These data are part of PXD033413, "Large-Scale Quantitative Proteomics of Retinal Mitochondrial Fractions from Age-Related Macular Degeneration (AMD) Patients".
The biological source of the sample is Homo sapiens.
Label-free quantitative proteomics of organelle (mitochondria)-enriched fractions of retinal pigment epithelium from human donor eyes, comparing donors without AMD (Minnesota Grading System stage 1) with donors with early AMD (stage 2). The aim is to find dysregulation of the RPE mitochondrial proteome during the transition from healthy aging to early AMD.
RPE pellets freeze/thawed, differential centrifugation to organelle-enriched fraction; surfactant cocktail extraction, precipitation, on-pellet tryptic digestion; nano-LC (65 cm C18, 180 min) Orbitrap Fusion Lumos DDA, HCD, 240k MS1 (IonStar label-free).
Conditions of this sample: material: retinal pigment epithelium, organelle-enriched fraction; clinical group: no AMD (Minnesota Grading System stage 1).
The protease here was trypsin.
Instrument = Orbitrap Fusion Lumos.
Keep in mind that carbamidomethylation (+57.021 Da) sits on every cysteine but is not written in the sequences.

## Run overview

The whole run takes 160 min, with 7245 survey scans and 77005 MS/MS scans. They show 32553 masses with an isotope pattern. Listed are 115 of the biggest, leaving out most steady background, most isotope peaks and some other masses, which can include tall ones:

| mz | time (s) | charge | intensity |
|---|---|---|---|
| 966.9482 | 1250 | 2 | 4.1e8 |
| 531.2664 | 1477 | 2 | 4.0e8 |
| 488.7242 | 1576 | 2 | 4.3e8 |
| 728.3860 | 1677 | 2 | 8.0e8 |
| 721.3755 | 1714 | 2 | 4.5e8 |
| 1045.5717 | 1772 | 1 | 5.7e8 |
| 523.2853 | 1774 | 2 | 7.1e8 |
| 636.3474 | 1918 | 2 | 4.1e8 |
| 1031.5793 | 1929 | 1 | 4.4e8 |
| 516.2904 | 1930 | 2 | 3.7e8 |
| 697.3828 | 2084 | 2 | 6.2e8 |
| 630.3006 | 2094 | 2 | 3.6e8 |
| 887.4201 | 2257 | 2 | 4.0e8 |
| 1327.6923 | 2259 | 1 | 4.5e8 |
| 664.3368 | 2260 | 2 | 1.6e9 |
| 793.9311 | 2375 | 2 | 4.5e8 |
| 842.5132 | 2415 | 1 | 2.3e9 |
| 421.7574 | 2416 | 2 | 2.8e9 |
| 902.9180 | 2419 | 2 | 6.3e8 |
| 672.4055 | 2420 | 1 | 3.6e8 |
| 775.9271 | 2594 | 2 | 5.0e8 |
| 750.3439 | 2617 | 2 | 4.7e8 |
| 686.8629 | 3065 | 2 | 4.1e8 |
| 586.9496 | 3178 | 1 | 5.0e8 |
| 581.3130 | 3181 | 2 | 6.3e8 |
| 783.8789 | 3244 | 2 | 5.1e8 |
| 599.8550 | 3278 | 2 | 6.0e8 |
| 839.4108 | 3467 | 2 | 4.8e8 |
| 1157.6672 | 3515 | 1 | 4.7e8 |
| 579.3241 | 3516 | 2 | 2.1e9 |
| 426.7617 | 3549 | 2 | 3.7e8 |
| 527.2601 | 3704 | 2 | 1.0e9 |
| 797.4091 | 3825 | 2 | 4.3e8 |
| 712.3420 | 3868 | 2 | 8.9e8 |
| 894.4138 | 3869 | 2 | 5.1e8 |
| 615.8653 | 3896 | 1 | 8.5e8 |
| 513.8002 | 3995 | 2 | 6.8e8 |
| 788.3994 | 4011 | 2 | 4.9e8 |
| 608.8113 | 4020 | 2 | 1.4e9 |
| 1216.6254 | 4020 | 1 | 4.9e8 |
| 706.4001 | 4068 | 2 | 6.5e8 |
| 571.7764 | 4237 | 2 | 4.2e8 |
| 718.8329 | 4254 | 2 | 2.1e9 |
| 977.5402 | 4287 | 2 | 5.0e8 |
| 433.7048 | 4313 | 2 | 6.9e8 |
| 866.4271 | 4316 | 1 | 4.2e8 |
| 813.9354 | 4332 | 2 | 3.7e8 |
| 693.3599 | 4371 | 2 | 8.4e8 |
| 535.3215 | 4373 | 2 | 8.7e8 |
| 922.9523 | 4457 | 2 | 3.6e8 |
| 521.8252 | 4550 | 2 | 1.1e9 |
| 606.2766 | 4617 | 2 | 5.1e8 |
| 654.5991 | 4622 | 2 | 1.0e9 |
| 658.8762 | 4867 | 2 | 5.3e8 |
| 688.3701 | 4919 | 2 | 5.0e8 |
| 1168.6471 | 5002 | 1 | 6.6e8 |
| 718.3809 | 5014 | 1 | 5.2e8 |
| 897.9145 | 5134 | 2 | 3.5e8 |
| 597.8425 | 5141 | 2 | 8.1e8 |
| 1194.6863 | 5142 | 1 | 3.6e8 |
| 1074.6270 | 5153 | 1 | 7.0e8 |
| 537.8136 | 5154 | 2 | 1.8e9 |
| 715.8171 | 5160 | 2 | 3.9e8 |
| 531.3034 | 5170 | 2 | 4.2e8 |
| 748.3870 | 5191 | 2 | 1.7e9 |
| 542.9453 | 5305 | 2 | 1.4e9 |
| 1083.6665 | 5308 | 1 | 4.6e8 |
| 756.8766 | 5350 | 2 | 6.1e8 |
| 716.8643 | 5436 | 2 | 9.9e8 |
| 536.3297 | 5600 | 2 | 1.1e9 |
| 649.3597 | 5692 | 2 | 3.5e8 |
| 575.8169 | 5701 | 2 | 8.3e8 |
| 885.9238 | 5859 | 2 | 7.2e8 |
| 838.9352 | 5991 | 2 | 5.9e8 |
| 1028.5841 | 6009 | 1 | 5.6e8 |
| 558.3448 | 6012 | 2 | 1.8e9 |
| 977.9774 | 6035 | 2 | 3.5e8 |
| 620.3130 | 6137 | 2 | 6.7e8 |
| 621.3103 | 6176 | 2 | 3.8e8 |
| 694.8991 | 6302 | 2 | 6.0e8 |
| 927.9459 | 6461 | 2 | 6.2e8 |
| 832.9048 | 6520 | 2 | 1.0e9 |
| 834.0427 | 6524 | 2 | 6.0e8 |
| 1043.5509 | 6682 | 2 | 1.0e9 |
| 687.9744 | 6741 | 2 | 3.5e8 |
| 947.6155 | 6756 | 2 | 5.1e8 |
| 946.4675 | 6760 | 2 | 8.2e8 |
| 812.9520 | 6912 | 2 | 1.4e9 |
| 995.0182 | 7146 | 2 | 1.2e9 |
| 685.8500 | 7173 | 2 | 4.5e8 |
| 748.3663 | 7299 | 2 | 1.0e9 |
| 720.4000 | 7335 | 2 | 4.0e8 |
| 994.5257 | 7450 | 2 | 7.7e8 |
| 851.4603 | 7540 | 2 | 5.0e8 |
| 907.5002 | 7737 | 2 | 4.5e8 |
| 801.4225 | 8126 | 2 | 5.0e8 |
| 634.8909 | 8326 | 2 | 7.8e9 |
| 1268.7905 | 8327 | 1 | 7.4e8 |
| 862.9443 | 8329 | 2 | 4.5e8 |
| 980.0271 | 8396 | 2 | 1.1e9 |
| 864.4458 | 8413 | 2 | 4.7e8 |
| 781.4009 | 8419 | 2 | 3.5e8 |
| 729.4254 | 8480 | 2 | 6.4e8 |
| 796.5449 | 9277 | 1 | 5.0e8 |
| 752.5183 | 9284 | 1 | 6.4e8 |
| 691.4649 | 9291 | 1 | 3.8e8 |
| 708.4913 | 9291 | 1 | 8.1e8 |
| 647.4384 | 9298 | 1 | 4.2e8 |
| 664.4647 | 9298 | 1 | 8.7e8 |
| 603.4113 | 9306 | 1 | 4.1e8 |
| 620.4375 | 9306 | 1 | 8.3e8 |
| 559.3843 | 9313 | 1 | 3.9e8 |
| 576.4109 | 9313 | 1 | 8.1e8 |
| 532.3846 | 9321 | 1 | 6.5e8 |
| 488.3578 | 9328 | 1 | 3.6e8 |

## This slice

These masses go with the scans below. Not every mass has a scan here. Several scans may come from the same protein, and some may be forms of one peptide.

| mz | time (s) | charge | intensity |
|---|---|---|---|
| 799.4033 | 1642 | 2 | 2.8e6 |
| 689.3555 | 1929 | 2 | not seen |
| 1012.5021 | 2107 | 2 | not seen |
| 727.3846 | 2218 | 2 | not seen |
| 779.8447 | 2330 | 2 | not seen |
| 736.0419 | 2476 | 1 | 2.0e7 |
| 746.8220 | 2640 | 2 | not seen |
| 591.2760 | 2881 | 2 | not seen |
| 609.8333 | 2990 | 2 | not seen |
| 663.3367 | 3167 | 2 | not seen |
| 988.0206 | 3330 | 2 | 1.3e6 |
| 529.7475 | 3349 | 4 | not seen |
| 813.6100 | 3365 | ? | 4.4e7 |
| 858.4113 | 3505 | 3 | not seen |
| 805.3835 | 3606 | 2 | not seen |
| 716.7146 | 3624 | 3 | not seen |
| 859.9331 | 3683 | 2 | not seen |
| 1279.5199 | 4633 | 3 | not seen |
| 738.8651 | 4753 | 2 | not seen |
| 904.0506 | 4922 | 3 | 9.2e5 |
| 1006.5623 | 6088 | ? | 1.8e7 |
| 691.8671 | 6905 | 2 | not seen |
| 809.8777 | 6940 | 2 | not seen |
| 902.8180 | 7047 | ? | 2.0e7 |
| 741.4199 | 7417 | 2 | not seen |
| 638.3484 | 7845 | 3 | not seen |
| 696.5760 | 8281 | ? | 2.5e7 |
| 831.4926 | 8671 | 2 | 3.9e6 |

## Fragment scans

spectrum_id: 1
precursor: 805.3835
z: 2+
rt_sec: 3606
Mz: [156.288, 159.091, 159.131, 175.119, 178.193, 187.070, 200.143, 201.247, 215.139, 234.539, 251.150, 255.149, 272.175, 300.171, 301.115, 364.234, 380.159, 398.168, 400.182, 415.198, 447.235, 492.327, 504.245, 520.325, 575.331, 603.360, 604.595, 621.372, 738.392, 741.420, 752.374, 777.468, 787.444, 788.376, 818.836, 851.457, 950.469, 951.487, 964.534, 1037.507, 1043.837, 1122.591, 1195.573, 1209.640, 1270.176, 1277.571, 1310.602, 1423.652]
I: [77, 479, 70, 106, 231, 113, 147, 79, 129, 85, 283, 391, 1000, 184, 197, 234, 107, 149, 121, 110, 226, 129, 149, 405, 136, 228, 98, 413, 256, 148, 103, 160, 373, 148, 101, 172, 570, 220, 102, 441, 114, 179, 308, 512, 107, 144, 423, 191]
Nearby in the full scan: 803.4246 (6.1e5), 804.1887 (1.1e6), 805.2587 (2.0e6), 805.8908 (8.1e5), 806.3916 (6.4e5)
Labelled peaks: 447.235 y3, 575.331 y4, 738.392 y5, 950.469 y7, 1037.507 y8, 1195.573 y10, 1310.602 y11, 300.171 b2, 415.198 b3, 1277.571 b11, 272.175 a2, 504.245 internal-PDYK, 159.091 W immonium
Likeliest peptide: WLDGTSPDYKNWK
Confidence in the match: very strong, 99%

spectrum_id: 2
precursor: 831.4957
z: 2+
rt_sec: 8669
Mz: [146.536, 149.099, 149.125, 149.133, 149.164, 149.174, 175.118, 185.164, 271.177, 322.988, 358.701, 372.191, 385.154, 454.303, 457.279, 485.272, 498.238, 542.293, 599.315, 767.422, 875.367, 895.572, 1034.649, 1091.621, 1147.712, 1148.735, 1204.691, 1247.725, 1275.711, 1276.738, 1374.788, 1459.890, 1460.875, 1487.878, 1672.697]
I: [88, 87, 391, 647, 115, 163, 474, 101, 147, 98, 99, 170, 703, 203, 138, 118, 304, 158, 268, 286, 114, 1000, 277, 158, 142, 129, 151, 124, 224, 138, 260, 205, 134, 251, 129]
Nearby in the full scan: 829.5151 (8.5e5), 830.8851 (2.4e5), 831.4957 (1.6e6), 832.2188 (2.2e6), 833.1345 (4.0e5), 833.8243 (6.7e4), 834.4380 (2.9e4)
Labelled peaks: 175.118 y1, 895.572 y9, 385.154 b3, 498.238 b4, 767.422 b6, 1204.691 b11, 1275.711 b12, 1374.788 b13, 1487.878 b14, 271.177 y2-17, 1034.649 y10-17, 1247.725 a12, 1459.890 a14
Likeliest peptide: CLQ[Ammonia-loss]LLRPGGILAVLR
Confidence in the match: moderate, 75%

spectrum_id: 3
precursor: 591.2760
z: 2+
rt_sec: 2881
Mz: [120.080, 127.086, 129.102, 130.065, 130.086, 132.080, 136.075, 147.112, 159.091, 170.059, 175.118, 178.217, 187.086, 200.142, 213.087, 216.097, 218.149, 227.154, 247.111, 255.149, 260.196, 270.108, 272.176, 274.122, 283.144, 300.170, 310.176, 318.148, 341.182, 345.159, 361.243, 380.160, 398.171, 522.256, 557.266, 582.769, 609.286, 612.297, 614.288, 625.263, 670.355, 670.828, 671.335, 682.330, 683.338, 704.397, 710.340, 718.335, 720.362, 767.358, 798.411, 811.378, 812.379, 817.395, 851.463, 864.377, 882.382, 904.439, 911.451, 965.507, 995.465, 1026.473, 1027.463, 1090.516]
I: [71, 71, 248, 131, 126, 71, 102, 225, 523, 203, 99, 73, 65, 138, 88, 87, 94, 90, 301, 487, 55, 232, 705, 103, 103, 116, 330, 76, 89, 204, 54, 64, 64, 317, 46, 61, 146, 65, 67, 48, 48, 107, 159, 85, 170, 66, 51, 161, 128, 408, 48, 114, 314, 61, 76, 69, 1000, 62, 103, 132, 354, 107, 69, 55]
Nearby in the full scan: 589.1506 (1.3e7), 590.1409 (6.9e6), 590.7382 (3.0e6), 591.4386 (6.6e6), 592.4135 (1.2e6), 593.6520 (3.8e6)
Against scan 1, the neutral mass is about 428.22 Da lighter. Recurring here: scan 1's b2. Shifted by that mass: scan 1's y4 to 147.112 (y1 here), y5 to 310.176 (y2 here), y7 to 522.256 (y4 here), y8 to 609.286 (y5 here), y10 to 767.358 (y7 here).
Labelled peaks: 147.112 y1, 310.176 y2, 522.256 y4, 609.286 y5, 710.340 y6, 767.358 y7, 882.382 y8, 995.465 y9, 300.170 b2, 129.102 y1-18, 130.086 y1-17, 864.377 y8-18, 272.176 a2, 582.769 precursor-17^2, 213.087 internal-PD, 136.075 Y immonium, 159.091 W immonium
Likeliest peptide: WLDGTSPDYK
Confidence in the match: very strong, 99%

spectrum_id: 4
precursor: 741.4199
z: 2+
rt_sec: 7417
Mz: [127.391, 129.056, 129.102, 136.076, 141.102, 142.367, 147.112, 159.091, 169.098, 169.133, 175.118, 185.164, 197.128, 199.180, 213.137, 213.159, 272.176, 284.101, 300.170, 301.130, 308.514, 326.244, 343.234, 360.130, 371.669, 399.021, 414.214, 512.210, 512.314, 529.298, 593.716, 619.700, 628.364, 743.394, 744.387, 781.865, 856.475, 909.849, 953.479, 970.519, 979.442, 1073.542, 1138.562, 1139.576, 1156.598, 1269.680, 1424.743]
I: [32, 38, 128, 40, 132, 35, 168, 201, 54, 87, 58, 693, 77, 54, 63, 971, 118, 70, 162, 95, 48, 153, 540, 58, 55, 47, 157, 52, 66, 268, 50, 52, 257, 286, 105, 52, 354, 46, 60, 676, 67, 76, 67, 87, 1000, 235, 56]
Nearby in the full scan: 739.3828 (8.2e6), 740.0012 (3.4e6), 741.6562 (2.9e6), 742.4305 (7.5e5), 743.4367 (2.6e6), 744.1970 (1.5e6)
Labelled peaks: 147.112 y1, 343.234 y3, 529.298 y5, 628.364 y6, 743.394 y7, 856.475 y8, 970.519 y9, 1156.598 y10, 1269.680 y11, 213.159 b2, 326.244 b3, 129.102 y1-18, 1139.576 y10-17, 185.164 a2, 169.133 internal-PV-28, 197.128 internal-PV, 272.176 internal-IW-28, 300.170 internal-IW, 301.130 internal-WN, 414.214 internal-IWN, 159.091 W immonium
Likeliest peptide: VLIWNLDVGEPVK
Confidence in the match: very strong, 99%

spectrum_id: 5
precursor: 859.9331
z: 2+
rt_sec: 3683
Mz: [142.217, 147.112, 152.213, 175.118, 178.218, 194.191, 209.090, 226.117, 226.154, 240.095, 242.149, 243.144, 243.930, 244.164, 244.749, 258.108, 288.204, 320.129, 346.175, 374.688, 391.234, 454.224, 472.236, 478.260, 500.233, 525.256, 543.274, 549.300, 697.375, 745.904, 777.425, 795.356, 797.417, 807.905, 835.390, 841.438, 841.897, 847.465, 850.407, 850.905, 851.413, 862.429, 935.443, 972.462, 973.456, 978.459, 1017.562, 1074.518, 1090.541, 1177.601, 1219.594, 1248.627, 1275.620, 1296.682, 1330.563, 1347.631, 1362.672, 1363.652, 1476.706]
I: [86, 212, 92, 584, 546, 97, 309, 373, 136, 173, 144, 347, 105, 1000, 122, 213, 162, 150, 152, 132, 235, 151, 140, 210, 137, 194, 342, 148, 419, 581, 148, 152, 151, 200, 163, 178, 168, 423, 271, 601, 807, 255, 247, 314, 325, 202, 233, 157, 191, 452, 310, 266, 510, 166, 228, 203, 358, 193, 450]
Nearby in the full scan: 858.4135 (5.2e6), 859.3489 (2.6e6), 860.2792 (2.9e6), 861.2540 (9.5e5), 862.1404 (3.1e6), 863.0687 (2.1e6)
Labelled peaks: 147.112 y1, 244.164 y2, 391.234 y3, 478.260 y4, 549.300 y5, 847.465 y8, 1017.562 y10, 1177.601 y11, 1248.627 y12, 1362.672 y13, 1476.706 y14, 243.144 b2, 226.154 y2-18, 226.117 b2-17, 851.413 precursor-17^2, 242.149 internal-GIA
Likeliest peptide: NKNNACGIANLASFPK
Confidence in the match: very strong, 99%

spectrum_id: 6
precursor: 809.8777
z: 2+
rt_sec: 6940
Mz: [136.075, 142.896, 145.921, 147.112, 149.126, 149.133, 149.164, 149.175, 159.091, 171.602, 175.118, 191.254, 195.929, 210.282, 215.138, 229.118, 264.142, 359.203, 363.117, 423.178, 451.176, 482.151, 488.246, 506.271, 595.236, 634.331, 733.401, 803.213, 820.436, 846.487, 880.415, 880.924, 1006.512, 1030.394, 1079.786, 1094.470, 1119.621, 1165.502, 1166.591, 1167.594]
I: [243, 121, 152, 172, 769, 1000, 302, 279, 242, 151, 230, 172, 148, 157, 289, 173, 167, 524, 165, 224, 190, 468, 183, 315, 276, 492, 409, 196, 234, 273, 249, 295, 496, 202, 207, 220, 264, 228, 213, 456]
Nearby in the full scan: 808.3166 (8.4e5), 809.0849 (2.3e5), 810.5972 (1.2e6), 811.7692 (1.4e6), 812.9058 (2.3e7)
Labelled peaks: 175.118 y1, 359.203 y3, 506.271 y4, 634.331 y5, 733.401 y6, 846.487 y7, 1006.512 y8, 482.151 b5-18, 595.236 b6-18
Likeliest peptide: [Gln->pyro-Glu]-QEDGSLCLVQFPSR
Confidence in the match: very strong, 99%

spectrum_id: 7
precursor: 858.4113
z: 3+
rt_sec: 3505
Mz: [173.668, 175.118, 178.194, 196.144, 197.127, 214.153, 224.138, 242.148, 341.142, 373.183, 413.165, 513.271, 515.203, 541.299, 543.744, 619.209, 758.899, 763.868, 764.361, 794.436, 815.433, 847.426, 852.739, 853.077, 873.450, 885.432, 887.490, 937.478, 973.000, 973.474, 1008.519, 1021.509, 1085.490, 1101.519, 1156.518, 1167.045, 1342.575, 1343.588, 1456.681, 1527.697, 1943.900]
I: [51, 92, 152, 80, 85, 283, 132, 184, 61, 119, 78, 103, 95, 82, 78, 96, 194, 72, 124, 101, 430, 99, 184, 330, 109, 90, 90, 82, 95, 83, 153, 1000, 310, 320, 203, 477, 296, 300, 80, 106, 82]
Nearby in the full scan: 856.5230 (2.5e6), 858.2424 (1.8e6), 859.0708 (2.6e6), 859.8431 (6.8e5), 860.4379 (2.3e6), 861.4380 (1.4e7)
Labelled peaks: 175.118 y1, 541.299 y5, 758.899 y15^2, 815.433 y16^2, 937.478 y18^2, 973.000 y19^2, 1021.509 y20^2, 1101.519 y21^2, 1943.900 b18-18, 197.127 a2, 852.739 precursor-17^3, 413.165 internal-PAED, 853.077 precursor-17^3 iso1
Likeliest peptide: [Gln->pyro-Glu]-QLM[Oxidation]CPAEDLPQRNPAGPSAPATPR
Confidence in the match: strong, 90%

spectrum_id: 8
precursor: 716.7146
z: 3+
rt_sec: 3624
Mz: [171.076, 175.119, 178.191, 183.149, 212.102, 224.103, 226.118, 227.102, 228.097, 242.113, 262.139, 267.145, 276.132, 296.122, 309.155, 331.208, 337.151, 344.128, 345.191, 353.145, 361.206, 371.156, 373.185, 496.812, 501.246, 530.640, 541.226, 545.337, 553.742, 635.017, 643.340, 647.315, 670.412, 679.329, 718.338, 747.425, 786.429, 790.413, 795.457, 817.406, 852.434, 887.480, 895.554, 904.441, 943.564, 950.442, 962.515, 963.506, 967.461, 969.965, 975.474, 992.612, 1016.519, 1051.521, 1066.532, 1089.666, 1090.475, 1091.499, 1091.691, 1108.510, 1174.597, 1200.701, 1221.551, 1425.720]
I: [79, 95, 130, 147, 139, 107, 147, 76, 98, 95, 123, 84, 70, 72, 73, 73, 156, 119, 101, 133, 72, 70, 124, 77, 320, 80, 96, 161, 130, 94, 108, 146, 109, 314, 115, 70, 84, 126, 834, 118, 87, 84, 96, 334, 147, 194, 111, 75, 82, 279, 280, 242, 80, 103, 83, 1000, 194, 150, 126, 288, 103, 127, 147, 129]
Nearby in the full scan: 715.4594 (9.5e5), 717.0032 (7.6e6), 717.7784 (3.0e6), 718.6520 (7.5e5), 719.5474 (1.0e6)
Labelled peaks: 262.139 y2, 361.206 y3, 670.412 y6, 895.554 y8, 992.612 y9, 496.812 y9^2, 1089.666 y10, 545.337 y10^2, 795.457 y15^2, 635.017 y18^3, 1200.701 y11-17, 171.076 b2-18, 228.097 b3-18, 541.226 b6-18, 224.103 internal-GPS-18, 226.118 internal-PGA, 242.113 internal-GPS, 276.132 internal-GAF, 371.156 internal-GPSE, 373.185 internal-FQP, 501.246 internal-PGAFQ
Likeliest peptide: STGPSEPGAFQPPPKPVIVDK
Confidence in the match: strong, 90%

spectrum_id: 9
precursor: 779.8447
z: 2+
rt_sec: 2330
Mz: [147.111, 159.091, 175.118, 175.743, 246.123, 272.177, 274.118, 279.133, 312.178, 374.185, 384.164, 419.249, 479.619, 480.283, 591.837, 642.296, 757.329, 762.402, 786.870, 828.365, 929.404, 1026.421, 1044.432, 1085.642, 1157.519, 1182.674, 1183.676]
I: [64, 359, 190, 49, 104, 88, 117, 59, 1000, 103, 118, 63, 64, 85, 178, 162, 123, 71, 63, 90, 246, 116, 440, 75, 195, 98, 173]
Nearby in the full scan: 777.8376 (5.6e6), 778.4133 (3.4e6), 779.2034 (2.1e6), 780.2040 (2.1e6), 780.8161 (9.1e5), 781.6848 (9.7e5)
Labelled peaks: 175.118 y1, 312.178 y2, 642.296 y6, 757.329 y7, 828.365 y8, 929.404 y9, 1044.432 y10, 1157.519 y11, 1026.421 y10-18, 384.164 b4-18, 246.123 internal-SW-28, 274.118 internal-SW, 159.091 W immonium
Likeliest peptide: GASWIDTADGSAN[Deamidated]HR
Confidence in the match: very strong, 98%

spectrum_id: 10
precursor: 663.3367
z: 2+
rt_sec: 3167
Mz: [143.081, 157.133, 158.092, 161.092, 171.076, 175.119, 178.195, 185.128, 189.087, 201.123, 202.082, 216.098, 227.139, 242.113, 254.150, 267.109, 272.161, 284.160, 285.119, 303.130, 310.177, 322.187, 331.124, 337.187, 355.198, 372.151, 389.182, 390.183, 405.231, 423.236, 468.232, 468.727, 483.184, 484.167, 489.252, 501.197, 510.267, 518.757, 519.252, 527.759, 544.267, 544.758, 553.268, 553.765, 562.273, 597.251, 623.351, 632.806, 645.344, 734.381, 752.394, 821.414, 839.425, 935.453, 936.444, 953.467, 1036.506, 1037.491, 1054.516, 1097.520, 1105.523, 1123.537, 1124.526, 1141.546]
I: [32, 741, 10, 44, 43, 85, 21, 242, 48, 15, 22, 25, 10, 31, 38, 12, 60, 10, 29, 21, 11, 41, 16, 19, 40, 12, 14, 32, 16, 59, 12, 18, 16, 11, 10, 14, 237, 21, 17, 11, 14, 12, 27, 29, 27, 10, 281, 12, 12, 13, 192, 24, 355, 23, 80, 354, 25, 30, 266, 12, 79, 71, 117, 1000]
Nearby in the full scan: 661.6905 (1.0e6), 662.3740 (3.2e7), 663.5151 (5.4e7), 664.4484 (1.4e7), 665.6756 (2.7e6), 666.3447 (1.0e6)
Labelled peaks: 175.119 y1, 322.187 y2, 423.236 y3, 510.267 y4, 623.351 y5, 752.394 y6, 839.425 y7, 953.467 y8, 1054.516 y9, 527.759 y9^2, 1141.546 y10, 185.128 b2, 272.161 b3, 158.092 y1-17, 734.381 y6-18, 821.414 y7-18, 935.453 y8-18, 936.444 y8-17, 468.232 y8-18^2, 468.727 y8-17^2, 1036.506 y9-18, 1037.491 y9-17, 518.757 y9-18^2, 519.252 y9-17^2, 1123.537 y10-18, 1124.526 y10-17, 562.273 y10-18^2, 254.150 b3-18, 355.198 b4-18, 157.133 a2, 161.092 internal-ST-28, 171.076 internal-ST-18, 189.087 internal-ST, 201.123 internal-IS, 202.082 internal-NS, 216.098 internal-TN, 285.119 internal-STN-18, 303.130 internal-STN, 331.124 internal-NSE
Likeliest peptide: AISTNSELSTFR
Confidence in the match: very strong, 99%

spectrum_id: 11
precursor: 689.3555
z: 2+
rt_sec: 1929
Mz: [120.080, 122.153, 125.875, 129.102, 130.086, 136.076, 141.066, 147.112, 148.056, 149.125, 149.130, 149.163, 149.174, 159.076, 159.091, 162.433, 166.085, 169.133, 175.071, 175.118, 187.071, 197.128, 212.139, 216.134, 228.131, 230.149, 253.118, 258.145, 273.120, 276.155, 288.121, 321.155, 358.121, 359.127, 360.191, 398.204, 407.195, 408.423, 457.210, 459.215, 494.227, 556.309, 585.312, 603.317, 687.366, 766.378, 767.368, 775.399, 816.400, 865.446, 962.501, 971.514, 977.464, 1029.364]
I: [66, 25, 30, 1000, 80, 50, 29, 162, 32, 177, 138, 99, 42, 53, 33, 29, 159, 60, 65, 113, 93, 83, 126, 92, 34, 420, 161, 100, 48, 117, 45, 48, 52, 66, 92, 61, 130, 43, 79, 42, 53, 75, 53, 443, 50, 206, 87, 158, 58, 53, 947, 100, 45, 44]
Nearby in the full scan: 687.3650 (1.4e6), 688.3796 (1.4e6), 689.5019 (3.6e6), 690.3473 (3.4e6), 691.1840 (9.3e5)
Labelled peaks: 147.112 y1, 276.155 y2, 407.195 y3, 603.317 y5, 766.378 y6, 865.446 y7, 962.501 y8, 187.071 b2, 288.121 b3, 775.399 b7, 971.514 b9, 129.102 y1-18, 130.086 y1-17, 258.145 y2-18, 585.312 y5-18, 398.204 b4-18, 159.076 a2, 169.133 internal-PV-28, 197.128 internal-PV, 212.139 internal-TK-18, 230.149 internal-TK, 360.191 internal-PVY, 457.210 internal-PVME, 556.309 internal-PVYPV, 136.076 Y immonium
Likeliest peptide: GETKPVYPVMEK
Confidence in the match: very strong, 99%

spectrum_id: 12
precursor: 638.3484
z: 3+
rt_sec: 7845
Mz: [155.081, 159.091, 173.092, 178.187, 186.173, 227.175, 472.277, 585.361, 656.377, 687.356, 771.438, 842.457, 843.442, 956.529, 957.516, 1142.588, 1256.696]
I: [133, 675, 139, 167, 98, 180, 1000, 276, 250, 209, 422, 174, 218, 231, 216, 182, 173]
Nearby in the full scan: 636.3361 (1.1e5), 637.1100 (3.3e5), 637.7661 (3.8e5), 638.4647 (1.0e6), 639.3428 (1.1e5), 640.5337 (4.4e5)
Labelled peaks: 472.277 y4, 585.361 y5, 771.438 y6, 957.516 y7, 1256.696 y10, 173.092 b2, 843.442 b8, 956.529 b9, 1142.588 b10, 155.081 b2-18, 656.377 internal-PMKSVL, 159.091 W immonium
Likeliest peptide: ATQPMKSVLWWLPVEK
Confidence in the match: strong, 90%

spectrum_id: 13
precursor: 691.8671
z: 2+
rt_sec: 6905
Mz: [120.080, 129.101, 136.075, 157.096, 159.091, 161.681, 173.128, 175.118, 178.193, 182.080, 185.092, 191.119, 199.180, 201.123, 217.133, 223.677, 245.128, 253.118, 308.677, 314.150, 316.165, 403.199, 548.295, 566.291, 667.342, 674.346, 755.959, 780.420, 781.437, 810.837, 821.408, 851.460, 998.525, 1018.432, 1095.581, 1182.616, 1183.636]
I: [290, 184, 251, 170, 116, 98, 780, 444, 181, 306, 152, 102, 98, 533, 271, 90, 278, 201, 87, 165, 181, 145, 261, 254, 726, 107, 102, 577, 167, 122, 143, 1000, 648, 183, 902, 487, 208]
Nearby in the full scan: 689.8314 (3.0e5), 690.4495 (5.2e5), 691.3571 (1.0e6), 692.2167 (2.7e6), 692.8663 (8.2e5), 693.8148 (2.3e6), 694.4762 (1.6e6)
Labelled peaks: 175.118 y1, 566.291 y4, 667.342 y5, 780.420 y6, 851.460 y7, 998.525 y8, 1095.581 y9, 548.295 y9^2, 1182.616 y10, 201.123 b2, 173.128 a2, 157.096 internal-SP-28, 185.092 internal-SP, 217.133 internal-PF-28, 245.128 internal-PF, 316.165 internal-PFA, 403.199 internal-SPFA, 120.080 F immonium, 136.075 Y immonium
Likeliest peptide: SLSPFAITYLDR
Confidence in the match: very strong, 99%

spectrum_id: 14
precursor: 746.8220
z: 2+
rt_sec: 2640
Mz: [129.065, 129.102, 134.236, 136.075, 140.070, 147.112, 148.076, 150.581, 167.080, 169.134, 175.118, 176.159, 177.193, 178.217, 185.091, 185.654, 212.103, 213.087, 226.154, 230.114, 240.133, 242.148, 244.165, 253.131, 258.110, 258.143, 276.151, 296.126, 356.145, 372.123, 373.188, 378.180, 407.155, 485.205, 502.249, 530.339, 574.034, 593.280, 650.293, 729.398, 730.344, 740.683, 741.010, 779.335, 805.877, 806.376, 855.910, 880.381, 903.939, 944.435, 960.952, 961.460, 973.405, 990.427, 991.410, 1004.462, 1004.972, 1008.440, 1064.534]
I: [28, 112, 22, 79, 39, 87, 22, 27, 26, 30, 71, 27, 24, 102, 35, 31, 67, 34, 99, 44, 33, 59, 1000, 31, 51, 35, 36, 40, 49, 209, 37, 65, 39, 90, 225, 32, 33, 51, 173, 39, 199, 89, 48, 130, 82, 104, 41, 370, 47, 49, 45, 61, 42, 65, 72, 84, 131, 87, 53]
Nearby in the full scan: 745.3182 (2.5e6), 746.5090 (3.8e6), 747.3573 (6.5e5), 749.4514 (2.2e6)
Labelled peaks: 147.112 y1, 378.180 y3, 650.293 y6, 779.335 y7, 880.381 y8, 1008.440 y9, 372.123 b3, 485.205 b4, 129.102 y1-18, 990.427 y9-18, 991.410 y9-17, 213.087 a2, 373.188 internal-MLQ
Likeliest peptide: [Gln->pyro-Glu]-QEMLQTEGSQCAK
Confidence in the match: very strong, 99%

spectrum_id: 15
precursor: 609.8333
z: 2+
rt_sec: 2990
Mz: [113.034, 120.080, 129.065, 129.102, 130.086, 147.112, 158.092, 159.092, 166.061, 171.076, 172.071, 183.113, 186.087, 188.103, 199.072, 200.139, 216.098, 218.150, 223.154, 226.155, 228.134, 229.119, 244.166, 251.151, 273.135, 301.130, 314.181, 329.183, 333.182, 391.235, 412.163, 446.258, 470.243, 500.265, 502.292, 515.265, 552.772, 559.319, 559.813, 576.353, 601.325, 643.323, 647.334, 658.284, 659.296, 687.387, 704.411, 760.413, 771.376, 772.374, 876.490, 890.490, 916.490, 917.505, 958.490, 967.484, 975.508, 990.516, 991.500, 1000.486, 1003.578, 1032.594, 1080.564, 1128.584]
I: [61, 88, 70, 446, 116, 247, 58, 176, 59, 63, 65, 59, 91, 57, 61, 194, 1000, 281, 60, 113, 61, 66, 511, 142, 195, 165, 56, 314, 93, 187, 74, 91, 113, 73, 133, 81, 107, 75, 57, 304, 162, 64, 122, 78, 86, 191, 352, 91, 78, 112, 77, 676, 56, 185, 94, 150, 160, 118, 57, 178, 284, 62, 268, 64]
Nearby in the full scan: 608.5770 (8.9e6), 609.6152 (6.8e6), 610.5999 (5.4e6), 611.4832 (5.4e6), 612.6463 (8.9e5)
Labelled peaks: 147.112 y1, 244.166 y2, 391.235 y3, 576.353 y5, 704.411 y6, 890.490 y7, 1003.578 y8, 502.292 y8^2, 559.319 y9^2, 216.098 b2, 329.183 b3, 515.265 b4, 643.323 b5, 975.508 b8, 129.102 y1-18, 130.086 y1-17, 226.155 y2-18, 687.387 y6-17, 199.072 b2-17, 958.490 b8-17, 188.103 a2, 601.325 precursor-17^2, 158.092 internal-QG-28, 186.087 internal-QG, 200.139 internal-NL-28, 228.134 internal-NL, 314.181 internal-QGK, 500.265 internal-WQGK, 120.080 F immonium, 159.092 W immonium
Likeliest peptide: TNLWQGKFPK
Confidence in the match: very strong, 99%

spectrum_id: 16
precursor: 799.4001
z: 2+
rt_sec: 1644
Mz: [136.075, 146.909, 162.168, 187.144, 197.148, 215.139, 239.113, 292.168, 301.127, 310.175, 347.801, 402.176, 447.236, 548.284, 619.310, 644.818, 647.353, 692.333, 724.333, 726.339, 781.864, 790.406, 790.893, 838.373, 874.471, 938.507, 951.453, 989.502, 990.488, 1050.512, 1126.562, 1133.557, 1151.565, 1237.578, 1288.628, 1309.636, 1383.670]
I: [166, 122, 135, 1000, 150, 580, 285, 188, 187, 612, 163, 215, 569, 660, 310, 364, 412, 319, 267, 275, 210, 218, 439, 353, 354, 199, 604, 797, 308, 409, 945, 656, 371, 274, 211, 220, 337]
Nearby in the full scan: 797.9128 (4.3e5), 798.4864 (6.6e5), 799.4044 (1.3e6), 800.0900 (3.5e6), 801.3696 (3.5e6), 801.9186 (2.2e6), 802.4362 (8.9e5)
Labelled peaks: 310.175 y2, 447.236 y3, 548.284 y4, 647.353 y5, 874.471 y7, 989.502 y8, 1126.562 y9, 1383.670 y11, 692.333 y11^2, 215.139 b2, 724.333 b6, 838.373 b7, 951.453 b8, 1050.512 b9, 1151.565 b10, 1288.628 b11, 644.818 b11^2, 726.339 b12^2, 1237.578 y10-17, 619.310 y10-17^2, 1133.557 b10-18, 187.144 a2, 790.406 precursor-18^2, 790.893 precursor-17^2, 239.113 internal-TH, 402.176 internal-THY, 136.075 Y immonium
Likeliest peptide: TLEQHDNIVTHYK
Confidence in the match: very strong, 99%

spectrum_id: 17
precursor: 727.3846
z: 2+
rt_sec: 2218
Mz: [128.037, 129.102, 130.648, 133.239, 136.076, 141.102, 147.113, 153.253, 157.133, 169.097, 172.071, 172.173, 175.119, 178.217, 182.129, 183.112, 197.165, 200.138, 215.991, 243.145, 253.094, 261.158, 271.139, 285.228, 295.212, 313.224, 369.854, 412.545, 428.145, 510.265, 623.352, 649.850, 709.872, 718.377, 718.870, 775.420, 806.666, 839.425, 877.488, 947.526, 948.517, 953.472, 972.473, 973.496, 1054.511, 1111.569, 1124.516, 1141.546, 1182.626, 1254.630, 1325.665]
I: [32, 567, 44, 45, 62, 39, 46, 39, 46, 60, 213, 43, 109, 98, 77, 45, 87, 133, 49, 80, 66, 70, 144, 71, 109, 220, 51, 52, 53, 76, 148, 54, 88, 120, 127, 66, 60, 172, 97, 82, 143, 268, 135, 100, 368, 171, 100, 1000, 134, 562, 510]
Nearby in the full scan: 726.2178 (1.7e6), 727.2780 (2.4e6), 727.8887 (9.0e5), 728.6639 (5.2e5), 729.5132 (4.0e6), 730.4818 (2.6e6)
Compared with scan 10, this peptide measures about 128.10 Da heavier. Recurring here: that scan's y1, y4, y5, y7, y8, y9 and y10. Shifted by that mass: scan 10's b2 to 313.224 (b3 here).
Labelled peaks: 175.119 y1, 510.265 y4, 623.352 y5, 839.425 y7, 953.472 y8, 1054.511 y9, 1141.546 y10, 1254.630 y11, 1325.665 y12, 200.138 b2, 313.224 b3, 1124.516 y10-17, 182.129 b2-18, 183.112 b2-17, 295.212 b3-18, 285.228 a3, 718.377 precursor-18^2, 718.870 precursor-17^2
Likeliest peptide: KAISTNSELSTFR
Confidence in the match: very strong, 99%

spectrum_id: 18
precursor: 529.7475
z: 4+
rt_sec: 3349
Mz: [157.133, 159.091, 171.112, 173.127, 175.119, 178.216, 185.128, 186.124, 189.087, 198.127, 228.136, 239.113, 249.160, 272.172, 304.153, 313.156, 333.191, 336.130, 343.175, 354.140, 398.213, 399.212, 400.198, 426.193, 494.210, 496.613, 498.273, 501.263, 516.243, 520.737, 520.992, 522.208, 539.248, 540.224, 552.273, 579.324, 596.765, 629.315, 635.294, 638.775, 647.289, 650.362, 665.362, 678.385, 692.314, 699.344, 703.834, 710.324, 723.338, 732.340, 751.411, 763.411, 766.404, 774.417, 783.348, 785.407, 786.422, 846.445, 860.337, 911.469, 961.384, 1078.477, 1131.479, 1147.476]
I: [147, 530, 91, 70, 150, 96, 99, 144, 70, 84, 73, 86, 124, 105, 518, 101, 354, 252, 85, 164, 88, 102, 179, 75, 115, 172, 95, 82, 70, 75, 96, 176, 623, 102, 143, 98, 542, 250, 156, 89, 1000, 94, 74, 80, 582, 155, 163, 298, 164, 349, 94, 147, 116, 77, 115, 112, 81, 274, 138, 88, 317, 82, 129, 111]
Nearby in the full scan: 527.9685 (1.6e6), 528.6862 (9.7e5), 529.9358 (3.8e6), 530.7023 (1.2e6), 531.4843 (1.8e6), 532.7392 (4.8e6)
Labelled peaks: 333.191 y2, 539.248 y8^2, 596.765 y9^2, 647.289 y10^2, 703.834 y11^2, 732.340 y12^2, 354.140 b3, 540.224 b4, 710.324 b6, 638.775 y10-17^2, 723.338 y12-18^2, 336.130 b3-18, 522.208 b4-18, 635.294 b5-18, 692.314 b6-18, 189.087 a2, 171.112 internal-IG, 159.091 W immonium
Likeliest peptide: ESHWIGLTDSERENEWK
Confidence in the match: very strong, 99%

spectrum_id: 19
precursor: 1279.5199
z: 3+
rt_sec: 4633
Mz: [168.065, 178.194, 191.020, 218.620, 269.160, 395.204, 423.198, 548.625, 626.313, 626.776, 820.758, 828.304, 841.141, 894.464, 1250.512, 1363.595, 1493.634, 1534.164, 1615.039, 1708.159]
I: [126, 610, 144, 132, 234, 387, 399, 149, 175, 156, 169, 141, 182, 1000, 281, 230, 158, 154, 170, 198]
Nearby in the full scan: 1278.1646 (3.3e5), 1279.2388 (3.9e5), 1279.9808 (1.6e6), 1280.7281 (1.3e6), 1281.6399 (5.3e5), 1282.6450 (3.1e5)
Labelled peaks: 269.160 y2, 894.464 y8, 423.198 b4, 1250.512 b11, 1363.595 b12, 395.204 a4, 626.313 internal-PGKDLD
Likeliest peptide: DLGHPVEEEDELESGDQEDEDDESEDPGKDLDHI
Confidence in the match: weak, 60%

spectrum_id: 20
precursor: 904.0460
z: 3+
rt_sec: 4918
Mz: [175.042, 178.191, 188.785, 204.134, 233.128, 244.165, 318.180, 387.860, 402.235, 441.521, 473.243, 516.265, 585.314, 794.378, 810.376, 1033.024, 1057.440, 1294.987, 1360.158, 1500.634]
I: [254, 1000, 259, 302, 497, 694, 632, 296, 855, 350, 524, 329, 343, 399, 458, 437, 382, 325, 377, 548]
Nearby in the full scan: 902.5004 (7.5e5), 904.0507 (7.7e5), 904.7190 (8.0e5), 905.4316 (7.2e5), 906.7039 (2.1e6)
Labelled peaks: 204.134 y2, 402.235 y4, 810.376 y7, 1057.440 y9, 1500.634 y13
Likeliest peptide: GIDSEDAYPYVGQEESCMYNPTGK
Confidence in the match: weak, 60%

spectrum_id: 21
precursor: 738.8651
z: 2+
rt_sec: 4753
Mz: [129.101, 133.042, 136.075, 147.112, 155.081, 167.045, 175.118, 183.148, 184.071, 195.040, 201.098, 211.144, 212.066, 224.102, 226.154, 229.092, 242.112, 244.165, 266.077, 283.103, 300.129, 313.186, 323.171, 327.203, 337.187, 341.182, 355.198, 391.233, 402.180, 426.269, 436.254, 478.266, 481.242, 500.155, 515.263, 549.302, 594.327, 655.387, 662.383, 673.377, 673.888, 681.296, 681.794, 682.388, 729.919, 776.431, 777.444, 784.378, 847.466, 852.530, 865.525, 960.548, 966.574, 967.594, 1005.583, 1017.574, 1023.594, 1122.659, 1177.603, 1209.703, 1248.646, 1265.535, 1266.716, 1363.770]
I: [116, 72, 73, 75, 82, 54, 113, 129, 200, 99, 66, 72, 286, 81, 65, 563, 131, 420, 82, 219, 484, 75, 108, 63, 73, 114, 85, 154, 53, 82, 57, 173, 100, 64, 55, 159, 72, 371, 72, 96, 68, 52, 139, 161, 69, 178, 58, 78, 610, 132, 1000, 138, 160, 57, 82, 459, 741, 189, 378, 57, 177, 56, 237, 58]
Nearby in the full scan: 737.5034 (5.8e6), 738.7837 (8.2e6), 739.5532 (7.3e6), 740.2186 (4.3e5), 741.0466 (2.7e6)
Compared with scan 5, the neutral mass is about 242.14 Da lighter. Shared peaks include that scan's y2, y3, y4, y5, y8, y10, y11 and y12.
Labelled peaks: 147.112 y1, 244.165 y2, 391.233 y3, 478.266 y4, 549.302 y5, 662.383 y6, 776.431 y7, 847.466 y8, 960.548 y9, 1017.574 y10, 1177.603 y11, 1248.646 y12, 229.092 b2, 300.129 b3, 129.101 y1-18, 226.154 y2-18, 212.066 b2-17, 283.103 b3-17, 500.155 b5-17, 201.098 a2, 402.180 internal-ACGI, 133.042 C(cam) immonium
Likeliest peptide: NNACGIANLASFPK
Confidence in the match: very strong, 99%
Likely also present: LPGSVGTPLPGVQVR, 2+, precursor 738.93. Ions: 175.118 y1, 211.144 b2, 355.198 b4, 655.387 y6, 865.525 y8, 966.574 y9, 1023.594 y10, 1122.659 y11, 1266.716 y13, 1363.770 y14

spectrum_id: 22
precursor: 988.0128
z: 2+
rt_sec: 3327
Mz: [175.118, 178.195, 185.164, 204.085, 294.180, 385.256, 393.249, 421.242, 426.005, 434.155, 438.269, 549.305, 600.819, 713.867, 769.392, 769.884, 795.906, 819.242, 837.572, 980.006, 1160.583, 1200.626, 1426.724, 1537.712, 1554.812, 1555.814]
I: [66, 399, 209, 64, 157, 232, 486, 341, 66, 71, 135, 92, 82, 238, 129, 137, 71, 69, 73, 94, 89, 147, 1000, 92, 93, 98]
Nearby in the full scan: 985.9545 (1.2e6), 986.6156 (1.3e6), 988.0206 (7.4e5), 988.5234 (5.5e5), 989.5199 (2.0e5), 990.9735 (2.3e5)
Labelled peaks: 175.118 y1, 385.256 y3, 1200.626 y13, 600.819 y13^2, 1426.724 y15, 713.867 y15^2, 421.242 b4, 549.305 b5, 769.392 y16-17^2, 294.180 a3, 393.249 a4, 438.269 internal-PLVQ
Likeliest peptide: [Gln->pyro-Glu]-QPLVQPEGSSSGGPGTKPLR
Confidence in the match: strong, 90%

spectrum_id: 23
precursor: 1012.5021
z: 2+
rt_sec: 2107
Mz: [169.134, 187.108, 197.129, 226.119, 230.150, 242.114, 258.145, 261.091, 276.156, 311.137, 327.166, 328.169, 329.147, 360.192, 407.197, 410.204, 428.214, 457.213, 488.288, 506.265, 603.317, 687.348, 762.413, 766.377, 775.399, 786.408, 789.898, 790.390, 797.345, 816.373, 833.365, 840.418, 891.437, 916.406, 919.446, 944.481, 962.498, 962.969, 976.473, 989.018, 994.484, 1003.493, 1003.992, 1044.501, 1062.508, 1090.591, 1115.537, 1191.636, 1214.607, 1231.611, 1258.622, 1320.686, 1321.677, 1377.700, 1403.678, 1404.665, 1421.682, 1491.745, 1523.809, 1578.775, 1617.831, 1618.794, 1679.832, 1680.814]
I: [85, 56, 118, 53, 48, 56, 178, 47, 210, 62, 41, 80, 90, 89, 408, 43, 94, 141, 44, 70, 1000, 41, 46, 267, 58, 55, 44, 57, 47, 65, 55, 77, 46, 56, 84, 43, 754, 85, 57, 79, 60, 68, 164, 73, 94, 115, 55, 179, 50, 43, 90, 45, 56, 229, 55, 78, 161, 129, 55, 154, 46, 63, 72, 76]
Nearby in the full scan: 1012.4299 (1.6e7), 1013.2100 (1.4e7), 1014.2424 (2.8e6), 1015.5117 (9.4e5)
Against scan 11, the neutral mass is about 646.29 Da heavier. The peaks in common include scan 11's y2, y3, y5, y6 and y8. Shifted by that mass: that scan's b2 to 833.365 (b9 here), b7 to 1421.682 (b14 here), b9 to 1617.831 (b16 here).
Labelled peaks: 276.156 y2, 407.197 y3, 506.265 y4, 603.317 y5, 766.377 y6, 962.498 y8, 1090.591 y9, 1191.636 y10, 1320.686 y11, 1377.700 y12, 1491.745 y13, 1578.775 y14, 789.898 y14^2, 1679.832 y15, 840.418 y15^2, 919.446 y17^2, 962.969 y18^2, 187.108 b2, 833.365 b9, 1062.508 b11, 1258.622 b13, 1421.682 b14, 1617.831 b16, 258.145 y2-18, 944.481 y8-18, 226.119 b3-18, 327.166 b4-18, 428.214 b5-18, 916.406 b10-18, 1044.501 b11-18, 1403.678 b14-18, 1404.665 b14-17, 1003.493 precursor-18^2, 1003.992 precursor-17^2, 169.134 internal-PV-28, 197.129 internal-PV, 230.150 internal-TK, 261.091 internal-ME, 328.169 internal-PVM, 360.192 internal-PVY, 457.213 internal-PVME, 488.288 internal-KPVY, 687.348 internal-PVYPVM
Likeliest peptide: VSGTTSNGETKPVYPVMEK
Confidence in the match: very strong, 99%

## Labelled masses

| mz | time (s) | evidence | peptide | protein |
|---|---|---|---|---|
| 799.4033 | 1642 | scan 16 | TLEQHDNIVTHYK | USO1 |
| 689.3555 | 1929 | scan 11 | GETKPVYPVMEK | SLC6A13 |
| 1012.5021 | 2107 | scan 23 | VSGTTSNGETKPVYPVMEK | SLC6A13 |
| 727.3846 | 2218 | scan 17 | KAISTNSELSTFR | COLEC12 |
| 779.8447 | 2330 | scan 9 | GASWIDTADGSAN[Deamidated]HR | SUMF2 |
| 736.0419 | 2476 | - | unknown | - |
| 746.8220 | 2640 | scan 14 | [Gln->pyro-Glu]-QEMLQTEGSQCAK | ATP6V1H |
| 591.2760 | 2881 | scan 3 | WLDGTSPDYK | COLEC12 |
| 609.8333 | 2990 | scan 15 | TNLWQGKFPK | SUMF2 |
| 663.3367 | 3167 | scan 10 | AISTNSELSTFR | COLEC12 |
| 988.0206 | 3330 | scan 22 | [Gln->pyro-Glu]-QPLVQPEGSSSGGPGTKPLR | REPS2 |
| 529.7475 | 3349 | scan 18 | ESHWIGLTDSERENEWK | COLEC12 |
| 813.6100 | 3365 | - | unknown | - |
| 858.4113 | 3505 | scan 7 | [Gln->pyro-Glu]-QLM[Oxidation]CPAEDLPQRNPAGPSAPATPR | SLC6A13 |
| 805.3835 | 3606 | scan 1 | WLDGTSPDYKNWK | COLEC12 |
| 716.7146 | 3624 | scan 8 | STGPSEPGAFQPPPKPVIVDK | MRPL19 |
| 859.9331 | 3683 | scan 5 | NKNNACGIANLASFPK | CTSK |
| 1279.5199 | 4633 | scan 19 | DLGHPVEEEDELESGDQEDEDDESEDPGKDLDHI (uncertain) | USO1, if the peptide is right |
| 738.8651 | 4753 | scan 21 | NNACGIANLASFPK | CTSK |
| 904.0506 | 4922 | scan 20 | GIDSEDAYPYVGQEESCMYNPTGK (uncertain) | CTSK, if the peptide is right |
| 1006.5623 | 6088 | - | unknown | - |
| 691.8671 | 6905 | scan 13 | SLSPFAITYLDR | TMEM214 |
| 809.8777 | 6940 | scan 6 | [Gln->pyro-Glu]-QEDGSLCLVQFPSR | SRP19 |
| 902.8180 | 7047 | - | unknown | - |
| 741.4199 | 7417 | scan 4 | VLIWNLDVGEPVK | CORO2B |
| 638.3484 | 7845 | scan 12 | ATQPMKSVLWWLPVEK | SUMF2 |
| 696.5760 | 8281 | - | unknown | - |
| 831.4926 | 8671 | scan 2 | CLQ[Ammonia-loss]LLRPGGILAVLR (uncertain) | COMTD1, if the peptide is right |

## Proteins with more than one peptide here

- Scans 1, 3, 10, 17 and 18: 5 peptides of Collectin-12 (COLEC12, Q5KU26). These scans cover residues 100-112 and 662-691 of its 742 residues.
- Scans 5 and 21: 2 peptides of Cathepsin K (CTSK, P43235). These scans cover residues 313-328 of its 329 residues. Scan 20 may belong here too.
- Scans 7, 11 and 23: 3 peptides of Sodium- and chloride-dependent GABA transporter 2 (SLC6A13, Q9NSD5). These scans cover residues 5-23 and 566-589 of its 602 residues.
- Scans 9, 12 and 15: 3 peptides of Inactive C-alpha-formylglycine-generating enzyme 2 (SUMF2, Q8NBJ7). These scans cover residues 108-123, 193-202 and 254-268 of its 301 residues.